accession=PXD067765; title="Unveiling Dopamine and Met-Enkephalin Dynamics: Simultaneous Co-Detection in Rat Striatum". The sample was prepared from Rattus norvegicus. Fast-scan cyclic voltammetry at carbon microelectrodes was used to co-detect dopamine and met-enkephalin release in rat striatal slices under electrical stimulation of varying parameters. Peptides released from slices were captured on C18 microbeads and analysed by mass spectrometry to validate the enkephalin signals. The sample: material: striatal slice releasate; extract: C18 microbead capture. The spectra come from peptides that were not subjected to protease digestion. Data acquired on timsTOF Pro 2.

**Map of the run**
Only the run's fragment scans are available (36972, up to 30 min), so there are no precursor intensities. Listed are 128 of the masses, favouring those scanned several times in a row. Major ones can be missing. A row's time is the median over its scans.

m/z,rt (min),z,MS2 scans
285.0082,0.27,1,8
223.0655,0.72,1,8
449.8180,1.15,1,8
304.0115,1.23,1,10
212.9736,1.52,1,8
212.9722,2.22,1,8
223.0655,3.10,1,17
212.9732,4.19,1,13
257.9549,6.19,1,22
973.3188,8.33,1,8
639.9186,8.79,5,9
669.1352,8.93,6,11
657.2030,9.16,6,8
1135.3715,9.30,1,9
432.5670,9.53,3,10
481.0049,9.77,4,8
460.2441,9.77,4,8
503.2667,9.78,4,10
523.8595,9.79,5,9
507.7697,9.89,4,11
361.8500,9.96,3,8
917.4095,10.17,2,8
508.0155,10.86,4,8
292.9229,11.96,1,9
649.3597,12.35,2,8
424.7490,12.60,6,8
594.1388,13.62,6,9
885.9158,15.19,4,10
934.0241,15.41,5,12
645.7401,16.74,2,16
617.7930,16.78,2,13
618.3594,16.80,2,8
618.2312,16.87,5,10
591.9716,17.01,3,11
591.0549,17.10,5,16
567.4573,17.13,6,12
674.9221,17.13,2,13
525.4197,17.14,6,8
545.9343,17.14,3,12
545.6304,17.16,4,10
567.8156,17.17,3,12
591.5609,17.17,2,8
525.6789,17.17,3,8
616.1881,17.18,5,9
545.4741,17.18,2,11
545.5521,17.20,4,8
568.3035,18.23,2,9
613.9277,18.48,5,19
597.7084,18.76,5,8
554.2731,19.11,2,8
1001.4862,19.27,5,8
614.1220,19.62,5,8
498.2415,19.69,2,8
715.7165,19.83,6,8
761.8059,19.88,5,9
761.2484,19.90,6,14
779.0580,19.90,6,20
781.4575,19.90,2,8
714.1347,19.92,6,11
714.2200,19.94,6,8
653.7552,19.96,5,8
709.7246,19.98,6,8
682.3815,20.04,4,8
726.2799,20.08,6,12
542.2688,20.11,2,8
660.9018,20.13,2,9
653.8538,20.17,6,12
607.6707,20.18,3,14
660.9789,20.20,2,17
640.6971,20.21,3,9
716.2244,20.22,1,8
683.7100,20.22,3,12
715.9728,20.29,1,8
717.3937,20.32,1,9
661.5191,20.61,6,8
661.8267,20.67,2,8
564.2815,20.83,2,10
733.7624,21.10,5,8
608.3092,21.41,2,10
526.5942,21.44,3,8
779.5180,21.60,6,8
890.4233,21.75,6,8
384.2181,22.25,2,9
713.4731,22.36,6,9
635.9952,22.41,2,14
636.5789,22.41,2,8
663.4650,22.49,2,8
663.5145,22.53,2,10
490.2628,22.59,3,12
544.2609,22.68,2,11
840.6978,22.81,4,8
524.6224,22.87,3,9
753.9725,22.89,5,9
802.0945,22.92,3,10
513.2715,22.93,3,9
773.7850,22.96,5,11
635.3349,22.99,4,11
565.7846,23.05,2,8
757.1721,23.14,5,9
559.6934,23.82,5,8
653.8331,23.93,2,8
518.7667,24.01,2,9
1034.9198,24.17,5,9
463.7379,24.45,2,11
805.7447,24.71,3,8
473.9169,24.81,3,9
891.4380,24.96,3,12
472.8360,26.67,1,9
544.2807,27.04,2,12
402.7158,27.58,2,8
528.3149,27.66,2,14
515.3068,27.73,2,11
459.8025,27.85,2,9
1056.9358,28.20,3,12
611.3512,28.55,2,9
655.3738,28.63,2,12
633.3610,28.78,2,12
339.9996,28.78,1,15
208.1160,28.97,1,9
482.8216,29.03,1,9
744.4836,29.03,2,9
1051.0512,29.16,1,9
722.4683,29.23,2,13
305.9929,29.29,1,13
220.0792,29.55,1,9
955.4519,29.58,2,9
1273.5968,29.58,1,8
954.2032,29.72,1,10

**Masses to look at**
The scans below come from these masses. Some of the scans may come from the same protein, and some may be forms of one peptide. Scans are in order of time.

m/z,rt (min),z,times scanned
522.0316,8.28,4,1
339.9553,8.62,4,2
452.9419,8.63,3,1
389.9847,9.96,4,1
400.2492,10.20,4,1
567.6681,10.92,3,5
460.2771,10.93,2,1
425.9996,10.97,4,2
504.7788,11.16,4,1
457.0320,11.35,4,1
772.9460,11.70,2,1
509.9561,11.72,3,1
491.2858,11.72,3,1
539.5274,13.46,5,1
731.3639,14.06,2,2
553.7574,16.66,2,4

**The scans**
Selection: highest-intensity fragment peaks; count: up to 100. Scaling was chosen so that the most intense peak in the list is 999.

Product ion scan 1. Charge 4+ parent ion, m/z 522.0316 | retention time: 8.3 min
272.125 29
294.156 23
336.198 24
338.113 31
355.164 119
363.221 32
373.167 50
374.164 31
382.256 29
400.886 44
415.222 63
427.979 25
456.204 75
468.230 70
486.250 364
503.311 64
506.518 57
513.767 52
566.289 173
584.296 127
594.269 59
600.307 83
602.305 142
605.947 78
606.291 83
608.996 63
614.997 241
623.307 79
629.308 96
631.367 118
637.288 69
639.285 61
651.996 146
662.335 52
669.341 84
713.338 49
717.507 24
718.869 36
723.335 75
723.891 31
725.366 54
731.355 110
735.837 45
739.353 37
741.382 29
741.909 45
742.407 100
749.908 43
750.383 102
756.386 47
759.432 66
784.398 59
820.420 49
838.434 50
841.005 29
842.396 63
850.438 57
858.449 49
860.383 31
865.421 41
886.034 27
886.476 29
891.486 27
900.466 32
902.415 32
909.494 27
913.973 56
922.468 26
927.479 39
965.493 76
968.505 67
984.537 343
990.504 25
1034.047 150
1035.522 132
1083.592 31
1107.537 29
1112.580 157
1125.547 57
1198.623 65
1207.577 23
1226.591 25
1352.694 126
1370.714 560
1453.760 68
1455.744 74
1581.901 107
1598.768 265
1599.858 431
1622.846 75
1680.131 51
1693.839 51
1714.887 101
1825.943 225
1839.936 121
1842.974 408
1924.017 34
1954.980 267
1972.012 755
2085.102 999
Top candidate: LEKDTKEEKPQQQEKVK (very strong, 99%)
Source protein: Neurofilament medium polypeptide (Nefm, P12839)
Labelled peaks: 503.311 is y4, 631.367 is y5, 759.432 is y6, 984.537 is y8, 1370.714 is y11, 749.908 is y12++, 1599.858 is y13, 1714.887 is y14, 1842.974 is y15, 614.997 is y15+++, 1972.012 is y16, 486.250 is b4, 294.156 is b5++, 1198.623 is b10, 1839.936 is b15, 742.407 is y6-NH3, 1352.694 is y11-H2O, 1825.943 is y15-NH3, 1954.980 is y16-NH3, 718.869 is b12-H2O++, 1693.839 is b14-H2O, 2085.102 is p, 355.164 is internal EKD-H2O, 373.167 is internal EKD

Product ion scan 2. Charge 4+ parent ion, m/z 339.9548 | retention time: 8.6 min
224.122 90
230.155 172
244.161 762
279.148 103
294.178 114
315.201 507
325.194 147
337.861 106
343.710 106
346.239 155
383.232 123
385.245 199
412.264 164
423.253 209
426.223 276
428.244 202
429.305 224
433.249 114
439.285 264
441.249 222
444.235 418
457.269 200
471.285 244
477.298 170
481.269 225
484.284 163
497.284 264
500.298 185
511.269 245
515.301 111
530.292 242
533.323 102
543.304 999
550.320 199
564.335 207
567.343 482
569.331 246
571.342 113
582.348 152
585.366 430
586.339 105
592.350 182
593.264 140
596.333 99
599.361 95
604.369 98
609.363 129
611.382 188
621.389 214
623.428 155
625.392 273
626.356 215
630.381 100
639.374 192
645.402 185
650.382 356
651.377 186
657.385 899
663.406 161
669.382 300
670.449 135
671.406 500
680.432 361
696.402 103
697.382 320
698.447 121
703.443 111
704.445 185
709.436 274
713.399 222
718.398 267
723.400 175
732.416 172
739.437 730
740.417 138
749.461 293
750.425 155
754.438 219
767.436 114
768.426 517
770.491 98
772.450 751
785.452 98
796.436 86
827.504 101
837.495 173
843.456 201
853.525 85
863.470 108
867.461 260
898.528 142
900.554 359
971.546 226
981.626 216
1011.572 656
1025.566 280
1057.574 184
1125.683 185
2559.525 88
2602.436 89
Top candidate: SKIQKTKVEAPK (very strong, 99%)
Source protein: Neurofilament medium polypeptide (Nefm, P12839)
Labelled peaks: 244.161 is y2, 315.201 is y3, 444.235 is y4, 543.304 is y5, 671.406 is y6, 772.450 is y7, 900.554 is y8, 571.342 is y10++, 457.269 is b4, 585.366 is b5, 343.710 is b6++, 426.223 is y4-H2O, 754.438 is y7-H2O, 1011.572 is y9-NH3, 567.343 is b5-H2O, 669.382 is b6-NH3, 1025.566 is b9-NH3, 428.244 is internal KVEA, 471.285 is internal IQKT

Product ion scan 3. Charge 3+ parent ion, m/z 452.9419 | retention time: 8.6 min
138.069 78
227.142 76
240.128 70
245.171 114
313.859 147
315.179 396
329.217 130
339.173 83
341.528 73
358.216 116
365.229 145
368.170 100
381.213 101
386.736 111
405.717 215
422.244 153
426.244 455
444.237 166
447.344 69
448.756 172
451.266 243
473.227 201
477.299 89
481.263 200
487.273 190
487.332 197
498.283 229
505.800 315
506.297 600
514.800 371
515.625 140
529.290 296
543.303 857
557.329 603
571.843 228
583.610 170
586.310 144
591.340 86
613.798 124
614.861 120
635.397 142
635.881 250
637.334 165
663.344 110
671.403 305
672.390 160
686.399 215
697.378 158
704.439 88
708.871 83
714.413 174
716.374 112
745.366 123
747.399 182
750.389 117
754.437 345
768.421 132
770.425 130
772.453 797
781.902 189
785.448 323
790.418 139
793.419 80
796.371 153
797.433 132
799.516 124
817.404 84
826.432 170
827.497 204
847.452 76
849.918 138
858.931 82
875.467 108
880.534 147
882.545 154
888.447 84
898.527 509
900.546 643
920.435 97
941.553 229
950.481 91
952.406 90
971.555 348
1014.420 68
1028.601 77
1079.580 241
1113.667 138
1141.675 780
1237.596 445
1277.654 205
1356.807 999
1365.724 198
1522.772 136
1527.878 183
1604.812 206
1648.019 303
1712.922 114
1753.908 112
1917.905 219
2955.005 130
Same neutral mass as scan 2, at another charge and at about the same time. The peaks in common include that scan's y4, y5, y6, y7 and y8.
Top candidate: SKIQKTKVEAPK (very strong, 99%)
Source protein: Neurofilament medium polypeptide (Nefm, P12839)
Labelled peaks: 444.237 is y4, 543.303 is y5, 671.403 is y6, 772.453 is y7, 386.736 is y7++, 900.546 is y8, 1028.601 is y9, 514.800 is y9++, 1141.675 is y10, 635.397 is y11++, 329.217 is b3, 686.399 is b6, 1113.667 is b10, 557.329 is b10++, 227.142 is y2-NH3, 426.244 is y4-H2O, 754.437 is y7-H2O, 882.545 is y8-H2O, 505.800 is y9-H2O++, 506.297 is y9-NH3++, 1356.807 is p

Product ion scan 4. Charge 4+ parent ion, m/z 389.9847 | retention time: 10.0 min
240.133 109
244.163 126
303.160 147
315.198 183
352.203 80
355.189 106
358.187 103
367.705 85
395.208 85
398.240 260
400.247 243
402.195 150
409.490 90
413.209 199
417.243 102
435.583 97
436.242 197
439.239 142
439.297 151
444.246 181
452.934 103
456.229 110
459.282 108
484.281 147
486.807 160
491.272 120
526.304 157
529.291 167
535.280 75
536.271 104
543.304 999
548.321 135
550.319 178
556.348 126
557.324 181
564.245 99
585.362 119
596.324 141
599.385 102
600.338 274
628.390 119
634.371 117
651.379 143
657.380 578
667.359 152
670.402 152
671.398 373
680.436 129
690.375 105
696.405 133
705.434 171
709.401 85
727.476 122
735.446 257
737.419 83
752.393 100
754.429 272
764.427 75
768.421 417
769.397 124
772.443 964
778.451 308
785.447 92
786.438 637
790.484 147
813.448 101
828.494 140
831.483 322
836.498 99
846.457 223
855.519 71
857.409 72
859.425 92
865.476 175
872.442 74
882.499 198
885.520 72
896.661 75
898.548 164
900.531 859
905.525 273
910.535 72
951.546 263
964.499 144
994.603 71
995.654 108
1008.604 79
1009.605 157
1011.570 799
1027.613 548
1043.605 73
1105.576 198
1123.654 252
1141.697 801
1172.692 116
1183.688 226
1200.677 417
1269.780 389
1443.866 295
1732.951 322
Compared with scan 3, the neutral mass is about 200.11 Da heavier. Shared peaks include scan 3's y4, y5, y6, y7, y8 and y10.
Top candidate: ISSKIQKTKVEAPK (very strong, 99%)
Source protein: Neurofilament medium polypeptide (Nefm, P12839)
Labelled peaks: 244.163 is y2, 315.198 is y3, 444.246 is y4, 543.304 is y5, 671.398 is y6, 772.443 is y7, 900.531 is y8, 1141.697 is y10, 1269.780 is y11, 452.934 is y12+++, 1443.866 is y13, 657.380 is b6, 785.447 is b7, 557.324 is b10++, 754.429 is y7-H2O, 882.499 is y8-H2O, 1011.570 is y9-NH3, 1123.654 is y10-H2O, 670.402 is y12-NH3++, 398.240 is b4-H2O, 768.421 is b7-NH3, 548.321 is b10-H2O++, 303.160 is internal SSK

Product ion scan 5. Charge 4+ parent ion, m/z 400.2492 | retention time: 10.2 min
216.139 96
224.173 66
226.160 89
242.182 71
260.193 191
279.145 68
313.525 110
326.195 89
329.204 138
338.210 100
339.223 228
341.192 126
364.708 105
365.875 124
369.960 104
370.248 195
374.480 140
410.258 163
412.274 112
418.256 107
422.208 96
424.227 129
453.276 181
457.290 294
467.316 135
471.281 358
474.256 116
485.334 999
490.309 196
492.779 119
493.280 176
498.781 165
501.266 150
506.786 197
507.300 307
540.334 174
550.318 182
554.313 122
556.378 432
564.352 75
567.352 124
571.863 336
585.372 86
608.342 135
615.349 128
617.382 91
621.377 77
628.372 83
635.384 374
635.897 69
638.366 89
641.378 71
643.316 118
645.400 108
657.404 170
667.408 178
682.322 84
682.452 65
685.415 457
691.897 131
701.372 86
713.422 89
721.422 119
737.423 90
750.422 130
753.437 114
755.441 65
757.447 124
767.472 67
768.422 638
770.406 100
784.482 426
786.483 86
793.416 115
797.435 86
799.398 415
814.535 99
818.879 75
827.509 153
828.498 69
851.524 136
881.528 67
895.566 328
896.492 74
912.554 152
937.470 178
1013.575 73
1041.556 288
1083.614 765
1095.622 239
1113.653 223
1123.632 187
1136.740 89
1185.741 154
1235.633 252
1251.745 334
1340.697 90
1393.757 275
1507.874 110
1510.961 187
Relative to scan 3, this peptide measures about 241.16 Da heavier. The peaks in common include that scan's b10. Moved by the same mass, divided by the ion's charge: scan 3's y4 to 685.415 (y6 here), y5 to 784.482 (y7 here), y6 to 912.554 (y8 here), y9++ to 635.384 (y11++ here).
Top candidate: SKIQKTKVEAPKLK (very strong, 99%)
Source protein: Neurofilament medium polypeptide (Nefm, P12839)
Labelled peaks: 260.193 is y2, 485.334 is y4, 556.378 is y5, 685.415 is y6, 784.482 is y7, 912.554 is y8, 507.300 is y9++, 635.384 is y11++, 1510.961 is y13, 216.139 is b2, 329.204 is b3, 457.290 is b4, 585.372 is b5, 814.535 is b7, 1113.653 is b10, 242.182 is y2-H2O, 667.408 is y6-H2O, 767.472 is y7-NH3, 1251.745 is y11-H2O, 567.352 is b5-H2O, 895.566 is b8-H2O, 1095.622 is b10-H2O, 370.248 is internal KIQ, 471.281 is internal IQKT

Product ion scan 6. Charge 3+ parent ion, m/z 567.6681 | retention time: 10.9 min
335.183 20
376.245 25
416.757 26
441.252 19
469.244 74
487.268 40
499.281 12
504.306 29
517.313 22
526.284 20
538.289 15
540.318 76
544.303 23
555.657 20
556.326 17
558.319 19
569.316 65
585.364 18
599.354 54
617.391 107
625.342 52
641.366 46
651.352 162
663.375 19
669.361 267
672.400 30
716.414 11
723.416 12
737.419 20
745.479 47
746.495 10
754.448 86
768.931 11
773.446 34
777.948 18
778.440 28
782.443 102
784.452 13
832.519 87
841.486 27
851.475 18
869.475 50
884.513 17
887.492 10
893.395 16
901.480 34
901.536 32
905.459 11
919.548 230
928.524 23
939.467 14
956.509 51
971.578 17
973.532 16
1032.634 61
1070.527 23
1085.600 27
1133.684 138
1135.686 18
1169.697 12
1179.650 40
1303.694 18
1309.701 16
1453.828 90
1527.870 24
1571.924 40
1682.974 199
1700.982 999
Top candidate: RQPSVTISSKIQKTK (very strong, 99%)
Source protein: Neurofilament medium polypeptide (Nefm, P12839)
Labelled peaks: 376.245 is y3, 504.306 is y4, 617.391 is y5, 745.479 is y6, 832.519 is y7, 416.757 is y7++, 919.548 is y8, 1032.634 is y9, 1133.684 is y10, 469.244 is b4, 669.361 is b6, 335.183 is b6++, 782.443 is b7, 869.475 is b8, 956.509 is b9, 599.354 is b11++, 663.375 is b12++, 1453.828 is b13, 777.948 is b14++, 901.536 is y8-H2O, 1527.870 is y14-NH3, 651.352 is b6-H2O, 851.475 is b8-H2O, 939.467 is b9-NH3, 1179.650 is b11-H2O, 768.931 is b14-H2O++, 441.252 is a4, 641.366 is a6, 754.448 is a7, 841.486 is a8, 928.524 is a9, 1700.982 is p, 746.495 is y6 M+1, 778.440 is b14++ M+1

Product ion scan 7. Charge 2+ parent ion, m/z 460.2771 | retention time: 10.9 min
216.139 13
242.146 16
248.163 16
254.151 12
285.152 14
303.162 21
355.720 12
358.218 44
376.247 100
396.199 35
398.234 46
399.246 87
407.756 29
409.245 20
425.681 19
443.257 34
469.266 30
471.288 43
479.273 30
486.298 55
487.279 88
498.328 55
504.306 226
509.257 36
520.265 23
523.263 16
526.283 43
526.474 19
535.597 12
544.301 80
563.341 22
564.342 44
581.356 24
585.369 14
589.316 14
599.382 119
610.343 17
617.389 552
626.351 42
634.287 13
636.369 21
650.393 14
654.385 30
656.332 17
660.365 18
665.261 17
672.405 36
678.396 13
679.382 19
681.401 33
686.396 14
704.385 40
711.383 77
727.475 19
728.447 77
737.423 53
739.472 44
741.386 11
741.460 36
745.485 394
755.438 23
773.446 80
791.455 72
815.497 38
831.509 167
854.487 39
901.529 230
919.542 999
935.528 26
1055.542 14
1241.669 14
Relative to scan 6, the neutral mass is about 781.44 Da lighter. Shared peaks include that scan's y3, y4, y5 and y6.
Top candidate: SSKIQKTK (very strong, 99%)
Source protein: Neurofilament medium polypeptide (Nefm, P12839)
Labelled peaks: 248.163 is y2, 376.247 is y3, 504.306 is y4, 617.389 is y5, 745.485 is y6, 303.162 is b3, 544.301 is b5, 672.405 is b6, 773.446 is b7, 486.298 is y4-H2O, 487.279 is y4-NH3, 599.382 is y5-H2O, 727.475 is y6-H2O, 728.447 is y6-NH3, 815.497 is y7-NH3, 407.756 is y7-H2O++, 285.152 is b3-H2O, 398.234 is b4-H2O, 526.283 is b5-H2O, 654.385 is b6-H2O, 755.438 is b7-H2O, 919.542 is p, 242.146 is internal IQ, 471.288 is internal IQKT, 498.328 is internal KIQK

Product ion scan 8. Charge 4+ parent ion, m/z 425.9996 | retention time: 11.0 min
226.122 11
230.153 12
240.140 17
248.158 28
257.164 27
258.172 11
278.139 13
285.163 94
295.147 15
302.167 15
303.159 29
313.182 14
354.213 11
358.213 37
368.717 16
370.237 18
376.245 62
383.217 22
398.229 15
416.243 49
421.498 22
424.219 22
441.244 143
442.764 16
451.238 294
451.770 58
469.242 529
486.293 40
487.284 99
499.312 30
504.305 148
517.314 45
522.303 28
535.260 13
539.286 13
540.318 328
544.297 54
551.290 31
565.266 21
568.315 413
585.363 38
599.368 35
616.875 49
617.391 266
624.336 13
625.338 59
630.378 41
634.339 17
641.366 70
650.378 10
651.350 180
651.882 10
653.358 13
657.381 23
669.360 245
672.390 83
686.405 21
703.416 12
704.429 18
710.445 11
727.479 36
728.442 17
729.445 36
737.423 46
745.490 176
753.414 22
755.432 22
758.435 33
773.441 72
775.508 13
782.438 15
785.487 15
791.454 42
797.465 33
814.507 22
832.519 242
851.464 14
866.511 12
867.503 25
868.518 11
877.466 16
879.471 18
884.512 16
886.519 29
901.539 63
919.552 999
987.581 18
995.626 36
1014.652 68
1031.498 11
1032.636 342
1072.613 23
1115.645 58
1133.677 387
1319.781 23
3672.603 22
The same neutral mass as scan 6, at another charge and at about the same time. Recurring here: that scan's y3, y4, y5, y6, y7, y8, y9 and y10.
Top candidate: RQPSVTISSKIQKTK (very strong, 99%)
Source protein: Neurofilament medium polypeptide (Nefm, P12839)
Labelled peaks: 248.158 is y2, 376.245 is y3, 504.305 is y4, 617.391 is y5, 745.490 is y6, 832.519 is y7, 919.552 is y8, 1032.636 is y9, 1133.677 is y10, 616.875 is y11++, 1319.781 is y12, 285.163 is b2, 469.242 is b4, 568.315 is b5, 669.360 is b6, 782.438 is b7, 230.153 is y2-H2O, 486.293 is y4-H2O, 487.284 is y4-NH3, 727.479 is y6-H2O, 728.442 is y6-NH3, 814.507 is y7-H2O, 901.539 is y8-H2O, 451.770 is y8-NH3++, 1115.645 is y10-H2O, 651.882 is y12-NH3++, 451.238 is b4-H2O, 226.122 is b4-H2O++, 551.290 is b5-NH3, 651.350 is b6-H2O, 383.217 is b7-NH3++, 851.464 is b8-H2O, 257.164 is a2, 354.213 is a3, 540.318 is a5, 641.366 is a6, 421.498 is p-H2O++++, 302.167 is internal TIS, 303.159 is internal SSK, 370.237 is internal KIQ, 416.243 is internal ISSK, 258.172 is a2 M+1

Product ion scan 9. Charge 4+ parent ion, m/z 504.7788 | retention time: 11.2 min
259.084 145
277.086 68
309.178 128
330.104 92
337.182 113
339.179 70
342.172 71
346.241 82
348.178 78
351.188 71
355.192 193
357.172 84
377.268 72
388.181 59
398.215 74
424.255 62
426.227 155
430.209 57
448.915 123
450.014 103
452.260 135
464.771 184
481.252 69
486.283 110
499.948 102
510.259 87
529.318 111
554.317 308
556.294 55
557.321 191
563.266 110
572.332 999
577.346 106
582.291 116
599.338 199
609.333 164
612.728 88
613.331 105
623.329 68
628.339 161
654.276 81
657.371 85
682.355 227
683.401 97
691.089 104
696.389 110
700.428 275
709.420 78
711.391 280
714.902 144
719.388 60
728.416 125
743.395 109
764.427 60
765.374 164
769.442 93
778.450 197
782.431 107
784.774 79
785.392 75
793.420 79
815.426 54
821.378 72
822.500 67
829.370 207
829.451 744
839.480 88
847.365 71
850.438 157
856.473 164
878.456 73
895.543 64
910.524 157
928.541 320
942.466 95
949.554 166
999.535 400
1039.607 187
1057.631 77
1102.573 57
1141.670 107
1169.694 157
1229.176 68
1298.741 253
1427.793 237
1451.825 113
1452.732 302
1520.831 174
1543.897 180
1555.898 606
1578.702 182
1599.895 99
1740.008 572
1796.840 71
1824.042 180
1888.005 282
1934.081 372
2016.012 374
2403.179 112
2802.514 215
Top candidate: EM[Oxidation]AIKEEIKVEKPEKAK (very strong, 99%)
Source protein: Neurofilament medium polypeptide (Nefm, P12839)
Labelled peaks: 346.241 is y3, 572.332 is y5, 700.428 is y6, 829.451 is y7, 928.541 is y8, 464.771 is y8++, 1169.694 is y10, 1298.741 is y11, 1427.793 is y12, 1555.898 is y13, 778.450 is y13++, 1740.008 is y15, 277.086 is b2, 847.365 is b7, 554.317 is y5-H2O, 683.401 is y6-NH3, 910.524 is y8-H2O, 1039.607 is y9-NH3, 769.442 is y13-H2O++, 330.104 is b3-H2O, 829.370 is b7-H2O, 942.466 is b8-H2O, 337.182 is internal EKP-H2O, 355.192 is internal EKP, 426.227 is internal PEKA

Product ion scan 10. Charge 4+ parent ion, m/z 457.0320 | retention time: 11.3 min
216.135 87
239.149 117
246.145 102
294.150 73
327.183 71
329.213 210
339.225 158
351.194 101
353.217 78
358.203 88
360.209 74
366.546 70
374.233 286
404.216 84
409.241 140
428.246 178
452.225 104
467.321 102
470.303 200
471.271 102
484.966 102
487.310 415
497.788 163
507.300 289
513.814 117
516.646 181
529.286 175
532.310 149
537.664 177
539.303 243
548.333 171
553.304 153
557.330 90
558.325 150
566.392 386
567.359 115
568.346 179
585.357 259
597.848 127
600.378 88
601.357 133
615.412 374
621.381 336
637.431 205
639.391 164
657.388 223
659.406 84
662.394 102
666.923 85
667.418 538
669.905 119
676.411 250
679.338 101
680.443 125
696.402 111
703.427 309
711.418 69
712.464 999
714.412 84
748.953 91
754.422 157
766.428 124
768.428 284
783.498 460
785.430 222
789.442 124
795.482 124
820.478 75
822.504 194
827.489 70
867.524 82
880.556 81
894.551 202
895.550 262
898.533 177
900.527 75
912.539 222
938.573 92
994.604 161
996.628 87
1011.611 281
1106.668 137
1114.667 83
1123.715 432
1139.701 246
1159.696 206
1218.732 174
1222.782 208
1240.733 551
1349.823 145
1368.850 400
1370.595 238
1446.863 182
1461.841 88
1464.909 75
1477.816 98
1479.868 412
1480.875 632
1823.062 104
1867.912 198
Against scan 5, the neutral mass is about 227.13 Da heavier. Shared peaks include scan 5's b2 and b3. Shifted by that mass: that scan's y4 to 712.464 (y6 here), y5 to 783.498 (y7 here), y6 to 912.539 (y8 here), y7 to 1011.611 (y9 here), y8 to 1139.701 (y10 here).
Top candidate: SKIQKTKVEAPKLKVQ (very strong, 99%)
Source protein: Neurofilament medium polypeptide (Nefm, P12839)
Labelled peaks: 246.145 is y2, 374.233 is y3, 487.310 is y4, 615.412 is y5, 712.464 is y6, 783.498 is y7, 912.539 is y8, 1011.611 is y9, 1139.701 is y10, 1240.733 is y11, 1368.850 is y12, 748.953 is y13++, 216.135 is b2, 329.213 is b3, 585.357 is b5, 557.330 is b10++, 669.905 is b12++, 470.303 is y4-NH3, 894.551 is y8-H2O, 994.604 is y9-NH3, 497.788 is y9-NH3++, 676.411 is y12-NH3++, 1479.868 is y13-NH3, 567.359 is b5-H2O, 568.346 is b5-NH3, 895.550 is b8-H2O, 548.333 is b10-H2O++, 358.203 is internal QKT, 428.246 is internal KVEA, 566.392 is internal PKLKV, 1480.875 is y13-NH3 M+1

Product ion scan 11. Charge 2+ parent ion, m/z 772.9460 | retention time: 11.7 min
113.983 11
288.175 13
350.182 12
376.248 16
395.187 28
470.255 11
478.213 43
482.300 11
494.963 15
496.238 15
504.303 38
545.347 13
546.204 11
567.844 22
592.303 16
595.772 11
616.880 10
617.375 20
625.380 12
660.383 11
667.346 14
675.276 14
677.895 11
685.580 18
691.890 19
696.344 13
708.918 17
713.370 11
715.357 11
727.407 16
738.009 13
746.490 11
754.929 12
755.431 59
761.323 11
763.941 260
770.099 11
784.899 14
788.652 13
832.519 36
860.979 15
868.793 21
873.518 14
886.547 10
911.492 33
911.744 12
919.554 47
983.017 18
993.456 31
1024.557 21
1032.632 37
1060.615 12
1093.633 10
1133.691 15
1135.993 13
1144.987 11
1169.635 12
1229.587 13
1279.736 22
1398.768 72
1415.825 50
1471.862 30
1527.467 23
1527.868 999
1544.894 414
Relative to scan 8, the neutral mass is about 156.09 Da lighter. Recurring here: that scan's y3, y4, y7, y8, y9, y10 and y11++.
Top candidate: QPSVTISSKIQKTK (very strong, 99%)
Source protein: Neurofilament medium polypeptide (Nefm, P12839)
Labelled peaks: 376.248 is y3, 504.303 is y4, 617.375 is y5, 832.519 is y7, 919.554 is y8, 1032.632 is y9, 1133.691 is y10, 616.880 is y11++, 660.383 is y12++, 708.918 is y13++, 713.370 is b7, 1169.635 is b11, 1398.768 is b13, 395.187 is b4-NH3, 496.238 is b5-NH3, 696.344 is b7-NH3, 911.492 is b9-NH3, 1024.557 is b10-NH3, 1279.736 is b12-H2O, 763.941 is p-H2O++, 1544.894 is p

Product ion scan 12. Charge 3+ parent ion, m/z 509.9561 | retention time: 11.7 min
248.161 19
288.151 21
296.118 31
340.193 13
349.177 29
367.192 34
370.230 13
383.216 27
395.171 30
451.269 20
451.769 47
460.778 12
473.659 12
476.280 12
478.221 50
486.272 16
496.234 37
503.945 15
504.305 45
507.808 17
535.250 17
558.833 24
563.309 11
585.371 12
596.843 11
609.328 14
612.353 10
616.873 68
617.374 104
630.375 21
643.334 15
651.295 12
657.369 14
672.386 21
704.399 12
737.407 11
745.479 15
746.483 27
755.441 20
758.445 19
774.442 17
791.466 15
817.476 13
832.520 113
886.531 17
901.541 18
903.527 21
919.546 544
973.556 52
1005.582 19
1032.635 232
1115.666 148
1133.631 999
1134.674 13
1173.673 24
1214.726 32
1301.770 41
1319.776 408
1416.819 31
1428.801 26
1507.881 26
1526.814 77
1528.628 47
Against scan 11, this peptide measures about 17.03 Da lighter. The peaks in common include that scan's y4, y5, y7, y8, y9 and y11++.
Top candidate: [Gln->pyro-Glu]-QPSVTISSKIQKTK (very strong, 99%)
Source protein: Neurofilament medium polypeptide (Nefm, P12839)
Labelled peaks: 248.161 is y2, 504.305 is y4, 617.374 is y5, 745.479 is y6, 832.520 is y7, 919.546 is y8, 1032.635 is y9, 1133.631 is y10, 616.873 is y11++, 1319.776 is y12, 1416.819 is y13, 296.118 is b3, 496.234 is b5, 609.328 is b6, 901.541 is y8-H2O, 451.269 is y8-H2O++, 451.769 is y8-NH3++, 507.808 is y9-H2O++, 1115.666 is y10-H2O, 558.833 is y10-NH3++, 1214.726 is y11-H2O, 1301.770 is y12-H2O, 478.221 is b5-H2O, 503.945 is p-H2O+++, 288.151 is internal SVT

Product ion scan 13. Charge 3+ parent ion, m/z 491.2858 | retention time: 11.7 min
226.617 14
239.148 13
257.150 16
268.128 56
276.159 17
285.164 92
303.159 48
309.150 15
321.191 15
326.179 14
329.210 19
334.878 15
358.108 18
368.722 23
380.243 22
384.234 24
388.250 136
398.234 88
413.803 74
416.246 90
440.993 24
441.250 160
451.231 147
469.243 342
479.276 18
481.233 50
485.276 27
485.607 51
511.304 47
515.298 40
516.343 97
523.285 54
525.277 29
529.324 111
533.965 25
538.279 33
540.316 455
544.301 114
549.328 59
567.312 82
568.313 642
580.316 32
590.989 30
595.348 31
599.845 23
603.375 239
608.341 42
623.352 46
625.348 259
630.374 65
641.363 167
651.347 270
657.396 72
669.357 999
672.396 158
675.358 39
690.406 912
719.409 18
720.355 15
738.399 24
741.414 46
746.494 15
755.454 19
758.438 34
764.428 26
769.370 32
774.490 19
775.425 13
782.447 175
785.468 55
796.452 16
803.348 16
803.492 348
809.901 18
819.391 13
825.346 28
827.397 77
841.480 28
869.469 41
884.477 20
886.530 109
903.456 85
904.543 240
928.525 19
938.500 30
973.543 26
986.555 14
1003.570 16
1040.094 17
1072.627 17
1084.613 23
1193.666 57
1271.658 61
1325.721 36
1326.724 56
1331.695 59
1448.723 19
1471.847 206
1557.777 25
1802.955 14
Against scan 8, the neutral mass is about 229.13 Da lighter. Recurring here: scan 8's b2, b4, b5, b6 and b7. Moved by the same mass: that scan's y5 to 388.250 (y3 here), y6 to 516.343 (y4 here), y7 to 603.375 (y5 here), y8 to 690.406 (y6 here), y9 to 803.492 (y7 here).
Top candidate: RQPSVTISSKIQK (very strong, 99%)
Source protein: Neurofilament medium polypeptide (Nefm, P12839)
Labelled peaks: 388.250 is y3, 516.343 is y4, 603.375 is y5, 690.406 is y6, 803.492 is y7, 904.543 is y8, 285.164 is b2, 469.243 is b4, 568.313 is b5, 669.357 is b6, 782.447 is b7, 869.469 is b8, 1084.613 is b10, 1325.721 is b12, 672.396 is y6-H2O, 785.468 is y7-H2O, 886.530 is y8-H2O, 986.555 is y9-NH3, 1072.627 is y10-H2O, 451.231 is b4-H2O, 226.617 is b4-NH3++, 651.347 is b6-H2O, 326.179 is b6-H2O++, 764.428 is b7-H2O, 938.500 is b9-H2O, 441.250 is a4, 540.316 is a5, 641.363 is a6, 841.480 is a8, 485.276 is p-H2O+++, 485.607 is p-NH3+++, 1471.847 is p, 303.159 is internal SSK, 329.210 is internal SKI, 416.246 is internal ISSK, 1326.724 is b12 M+1

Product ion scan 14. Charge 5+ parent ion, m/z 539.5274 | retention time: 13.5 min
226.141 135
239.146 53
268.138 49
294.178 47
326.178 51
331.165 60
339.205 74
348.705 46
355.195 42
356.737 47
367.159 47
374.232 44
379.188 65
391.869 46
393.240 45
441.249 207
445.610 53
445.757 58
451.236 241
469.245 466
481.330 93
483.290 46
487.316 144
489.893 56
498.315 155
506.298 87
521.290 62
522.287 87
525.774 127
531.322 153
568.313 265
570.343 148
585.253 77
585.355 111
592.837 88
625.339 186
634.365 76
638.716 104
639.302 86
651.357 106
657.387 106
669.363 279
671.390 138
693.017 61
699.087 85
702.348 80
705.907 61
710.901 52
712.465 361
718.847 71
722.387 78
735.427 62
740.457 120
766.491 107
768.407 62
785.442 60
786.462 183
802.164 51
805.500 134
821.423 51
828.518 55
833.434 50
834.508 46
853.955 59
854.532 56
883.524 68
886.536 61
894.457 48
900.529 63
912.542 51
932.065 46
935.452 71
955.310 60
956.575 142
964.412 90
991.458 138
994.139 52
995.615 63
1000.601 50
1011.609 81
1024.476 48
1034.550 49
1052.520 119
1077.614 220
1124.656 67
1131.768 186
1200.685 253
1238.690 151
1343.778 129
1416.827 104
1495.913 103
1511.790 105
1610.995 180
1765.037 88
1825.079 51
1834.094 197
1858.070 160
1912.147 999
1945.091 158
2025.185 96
Compared with scan 10, the neutral mass is about 868.50 Da heavier. Shared peaks include scan 10's y3, y4, y6, y8 and y9.
Top candidate: RQPSVTISSKIQKTKVEAPKLKVQ (very strong, 99%)
Source protein: Neurofilament medium polypeptide (Nefm, P12839)
Labelled peaks: 374.232 is y3, 487.316 is y4, 712.465 is y6, 356.737 is y6++, 912.542 is y8, 1011.609 is y9, 506.298 is y9++, 570.343 is y10++, 805.500 is y14++, 1825.079 is y16, 1912.147 is y17, 956.575 is y17++, 2025.185 is y18, 469.245 is b4, 568.313 is b5, 669.363 is b6, 766.491 is y7-NH3, 740.457 is y13-NH3++, 268.138 is b2-NH3, 451.236 is b4-H2O, 651.357 is b6-H2O, 326.178 is b6-H2O++, 1765.037 is b16-NH3, 441.249 is a4

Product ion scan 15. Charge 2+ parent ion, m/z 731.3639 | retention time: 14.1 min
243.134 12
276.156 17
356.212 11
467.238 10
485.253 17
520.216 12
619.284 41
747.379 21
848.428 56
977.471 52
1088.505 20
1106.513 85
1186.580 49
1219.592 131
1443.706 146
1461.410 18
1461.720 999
Top candidate: EIIEETKVEDEK (very strong, 99%)
Source protein: Neurofilament medium polypeptide (Nefm, P12839)
Labelled peaks: 276.156 is y2, 520.216 is y4, 619.284 is y5, 747.379 is y6, 848.428 is y7, 977.471 is y8, 1106.513 is y9, 1219.592 is y10, 243.134 is b2, 356.212 is b3, 485.253 is b4, 1186.580 is b10, 1088.505 is y9-H2O, 467.238 is b4-H2O, 1461.720 is p

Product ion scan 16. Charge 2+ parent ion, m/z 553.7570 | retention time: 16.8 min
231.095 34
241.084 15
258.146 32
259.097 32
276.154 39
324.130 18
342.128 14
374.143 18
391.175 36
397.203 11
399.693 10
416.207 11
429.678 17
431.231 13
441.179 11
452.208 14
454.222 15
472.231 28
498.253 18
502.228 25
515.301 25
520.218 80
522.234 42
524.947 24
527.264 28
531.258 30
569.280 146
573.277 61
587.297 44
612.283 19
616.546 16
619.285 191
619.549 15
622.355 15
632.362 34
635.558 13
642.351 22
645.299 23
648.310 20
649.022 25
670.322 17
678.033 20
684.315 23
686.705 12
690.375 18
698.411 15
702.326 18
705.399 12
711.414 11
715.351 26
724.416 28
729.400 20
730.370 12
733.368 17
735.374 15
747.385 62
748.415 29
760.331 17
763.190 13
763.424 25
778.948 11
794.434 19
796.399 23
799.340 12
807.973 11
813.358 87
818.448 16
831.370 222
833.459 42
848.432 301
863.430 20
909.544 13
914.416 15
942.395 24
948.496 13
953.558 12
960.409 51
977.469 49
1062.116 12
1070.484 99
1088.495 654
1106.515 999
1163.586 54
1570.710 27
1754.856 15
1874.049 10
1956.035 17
Compared with scan 15, this peptide measures about 355.21 Da lighter. Recurring here: scan 15's y2, y4, y5, y6, y7 and y8. Moved by the same mass: that scan's b10 to 831.370 (b7 here).
Top candidate: EETKVEDEK (very strong, 99%)
Source protein: Neurofilament medium polypeptide (Nefm, P12839)
Labelled peaks: 276.154 is y2, 391.175 is y3, 520.218 is y4, 619.285 is y5, 747.385 is y6, 848.432 is y7, 977.469 is y8, 259.097 is b2, 587.297 is b5, 831.370 is b7, 960.409 is b8, 258.146 is y2-H2O, 730.370 is y6-NH3, 416.207 is y7-NH3++, 241.084 is b2-H2O, 342.128 is b3-H2O, 569.280 is b5-H2O, 813.358 is b7-H2O, 942.395 is b8-H2O, 231.095 is a2, 1106.515 is p, 472.231 is internal KVED

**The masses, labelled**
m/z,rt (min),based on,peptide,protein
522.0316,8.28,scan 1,LEKDTKEEKPQQQEKVK,Nefm
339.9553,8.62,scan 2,SKIQKTKVEAPK,Nefm
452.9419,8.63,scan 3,SKIQKTKVEAPK,Nefm
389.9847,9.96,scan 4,ISSKIQKTKVEAPK,Nefm
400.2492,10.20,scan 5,SKIQKTKVEAPKLK,Nefm
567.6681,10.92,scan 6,RQPSVTISSKIQKTK,Nefm
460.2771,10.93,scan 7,SSKIQKTK,Nefm
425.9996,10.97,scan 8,RQPSVTISSKIQKTK,Nefm
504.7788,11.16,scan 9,EM[Oxidation]AIKEEIKVEKPEKAK,Nefm
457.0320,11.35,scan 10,SKIQKTKVEAPKLKVQ,Nefm
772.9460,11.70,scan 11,QPSVTISSKIQKTK,Nefm
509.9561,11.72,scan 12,[Gln->pyro-Glu]-QPSVTISSKIQKTK,Nefm
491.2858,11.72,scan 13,RQPSVTISSKIQK,Nefm
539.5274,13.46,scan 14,RQPSVTISSKIQKTKVEAPKLKVQ,Nefm
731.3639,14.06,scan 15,EIIEETKVEDEK,Nefm
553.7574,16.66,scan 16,EETKVEDEK,Nefm

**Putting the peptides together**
- Scans 1, 2, 3, 4, 5, 6, 7, 8, 9, 10, 11, 12, 13, 14, 15 and 16: 13 peptides of Neurofilament medium polypeptide (Nefm, P12839). These scans cover residues 426-449, 455-466, 587-603 and 688-704 of its 846 residues.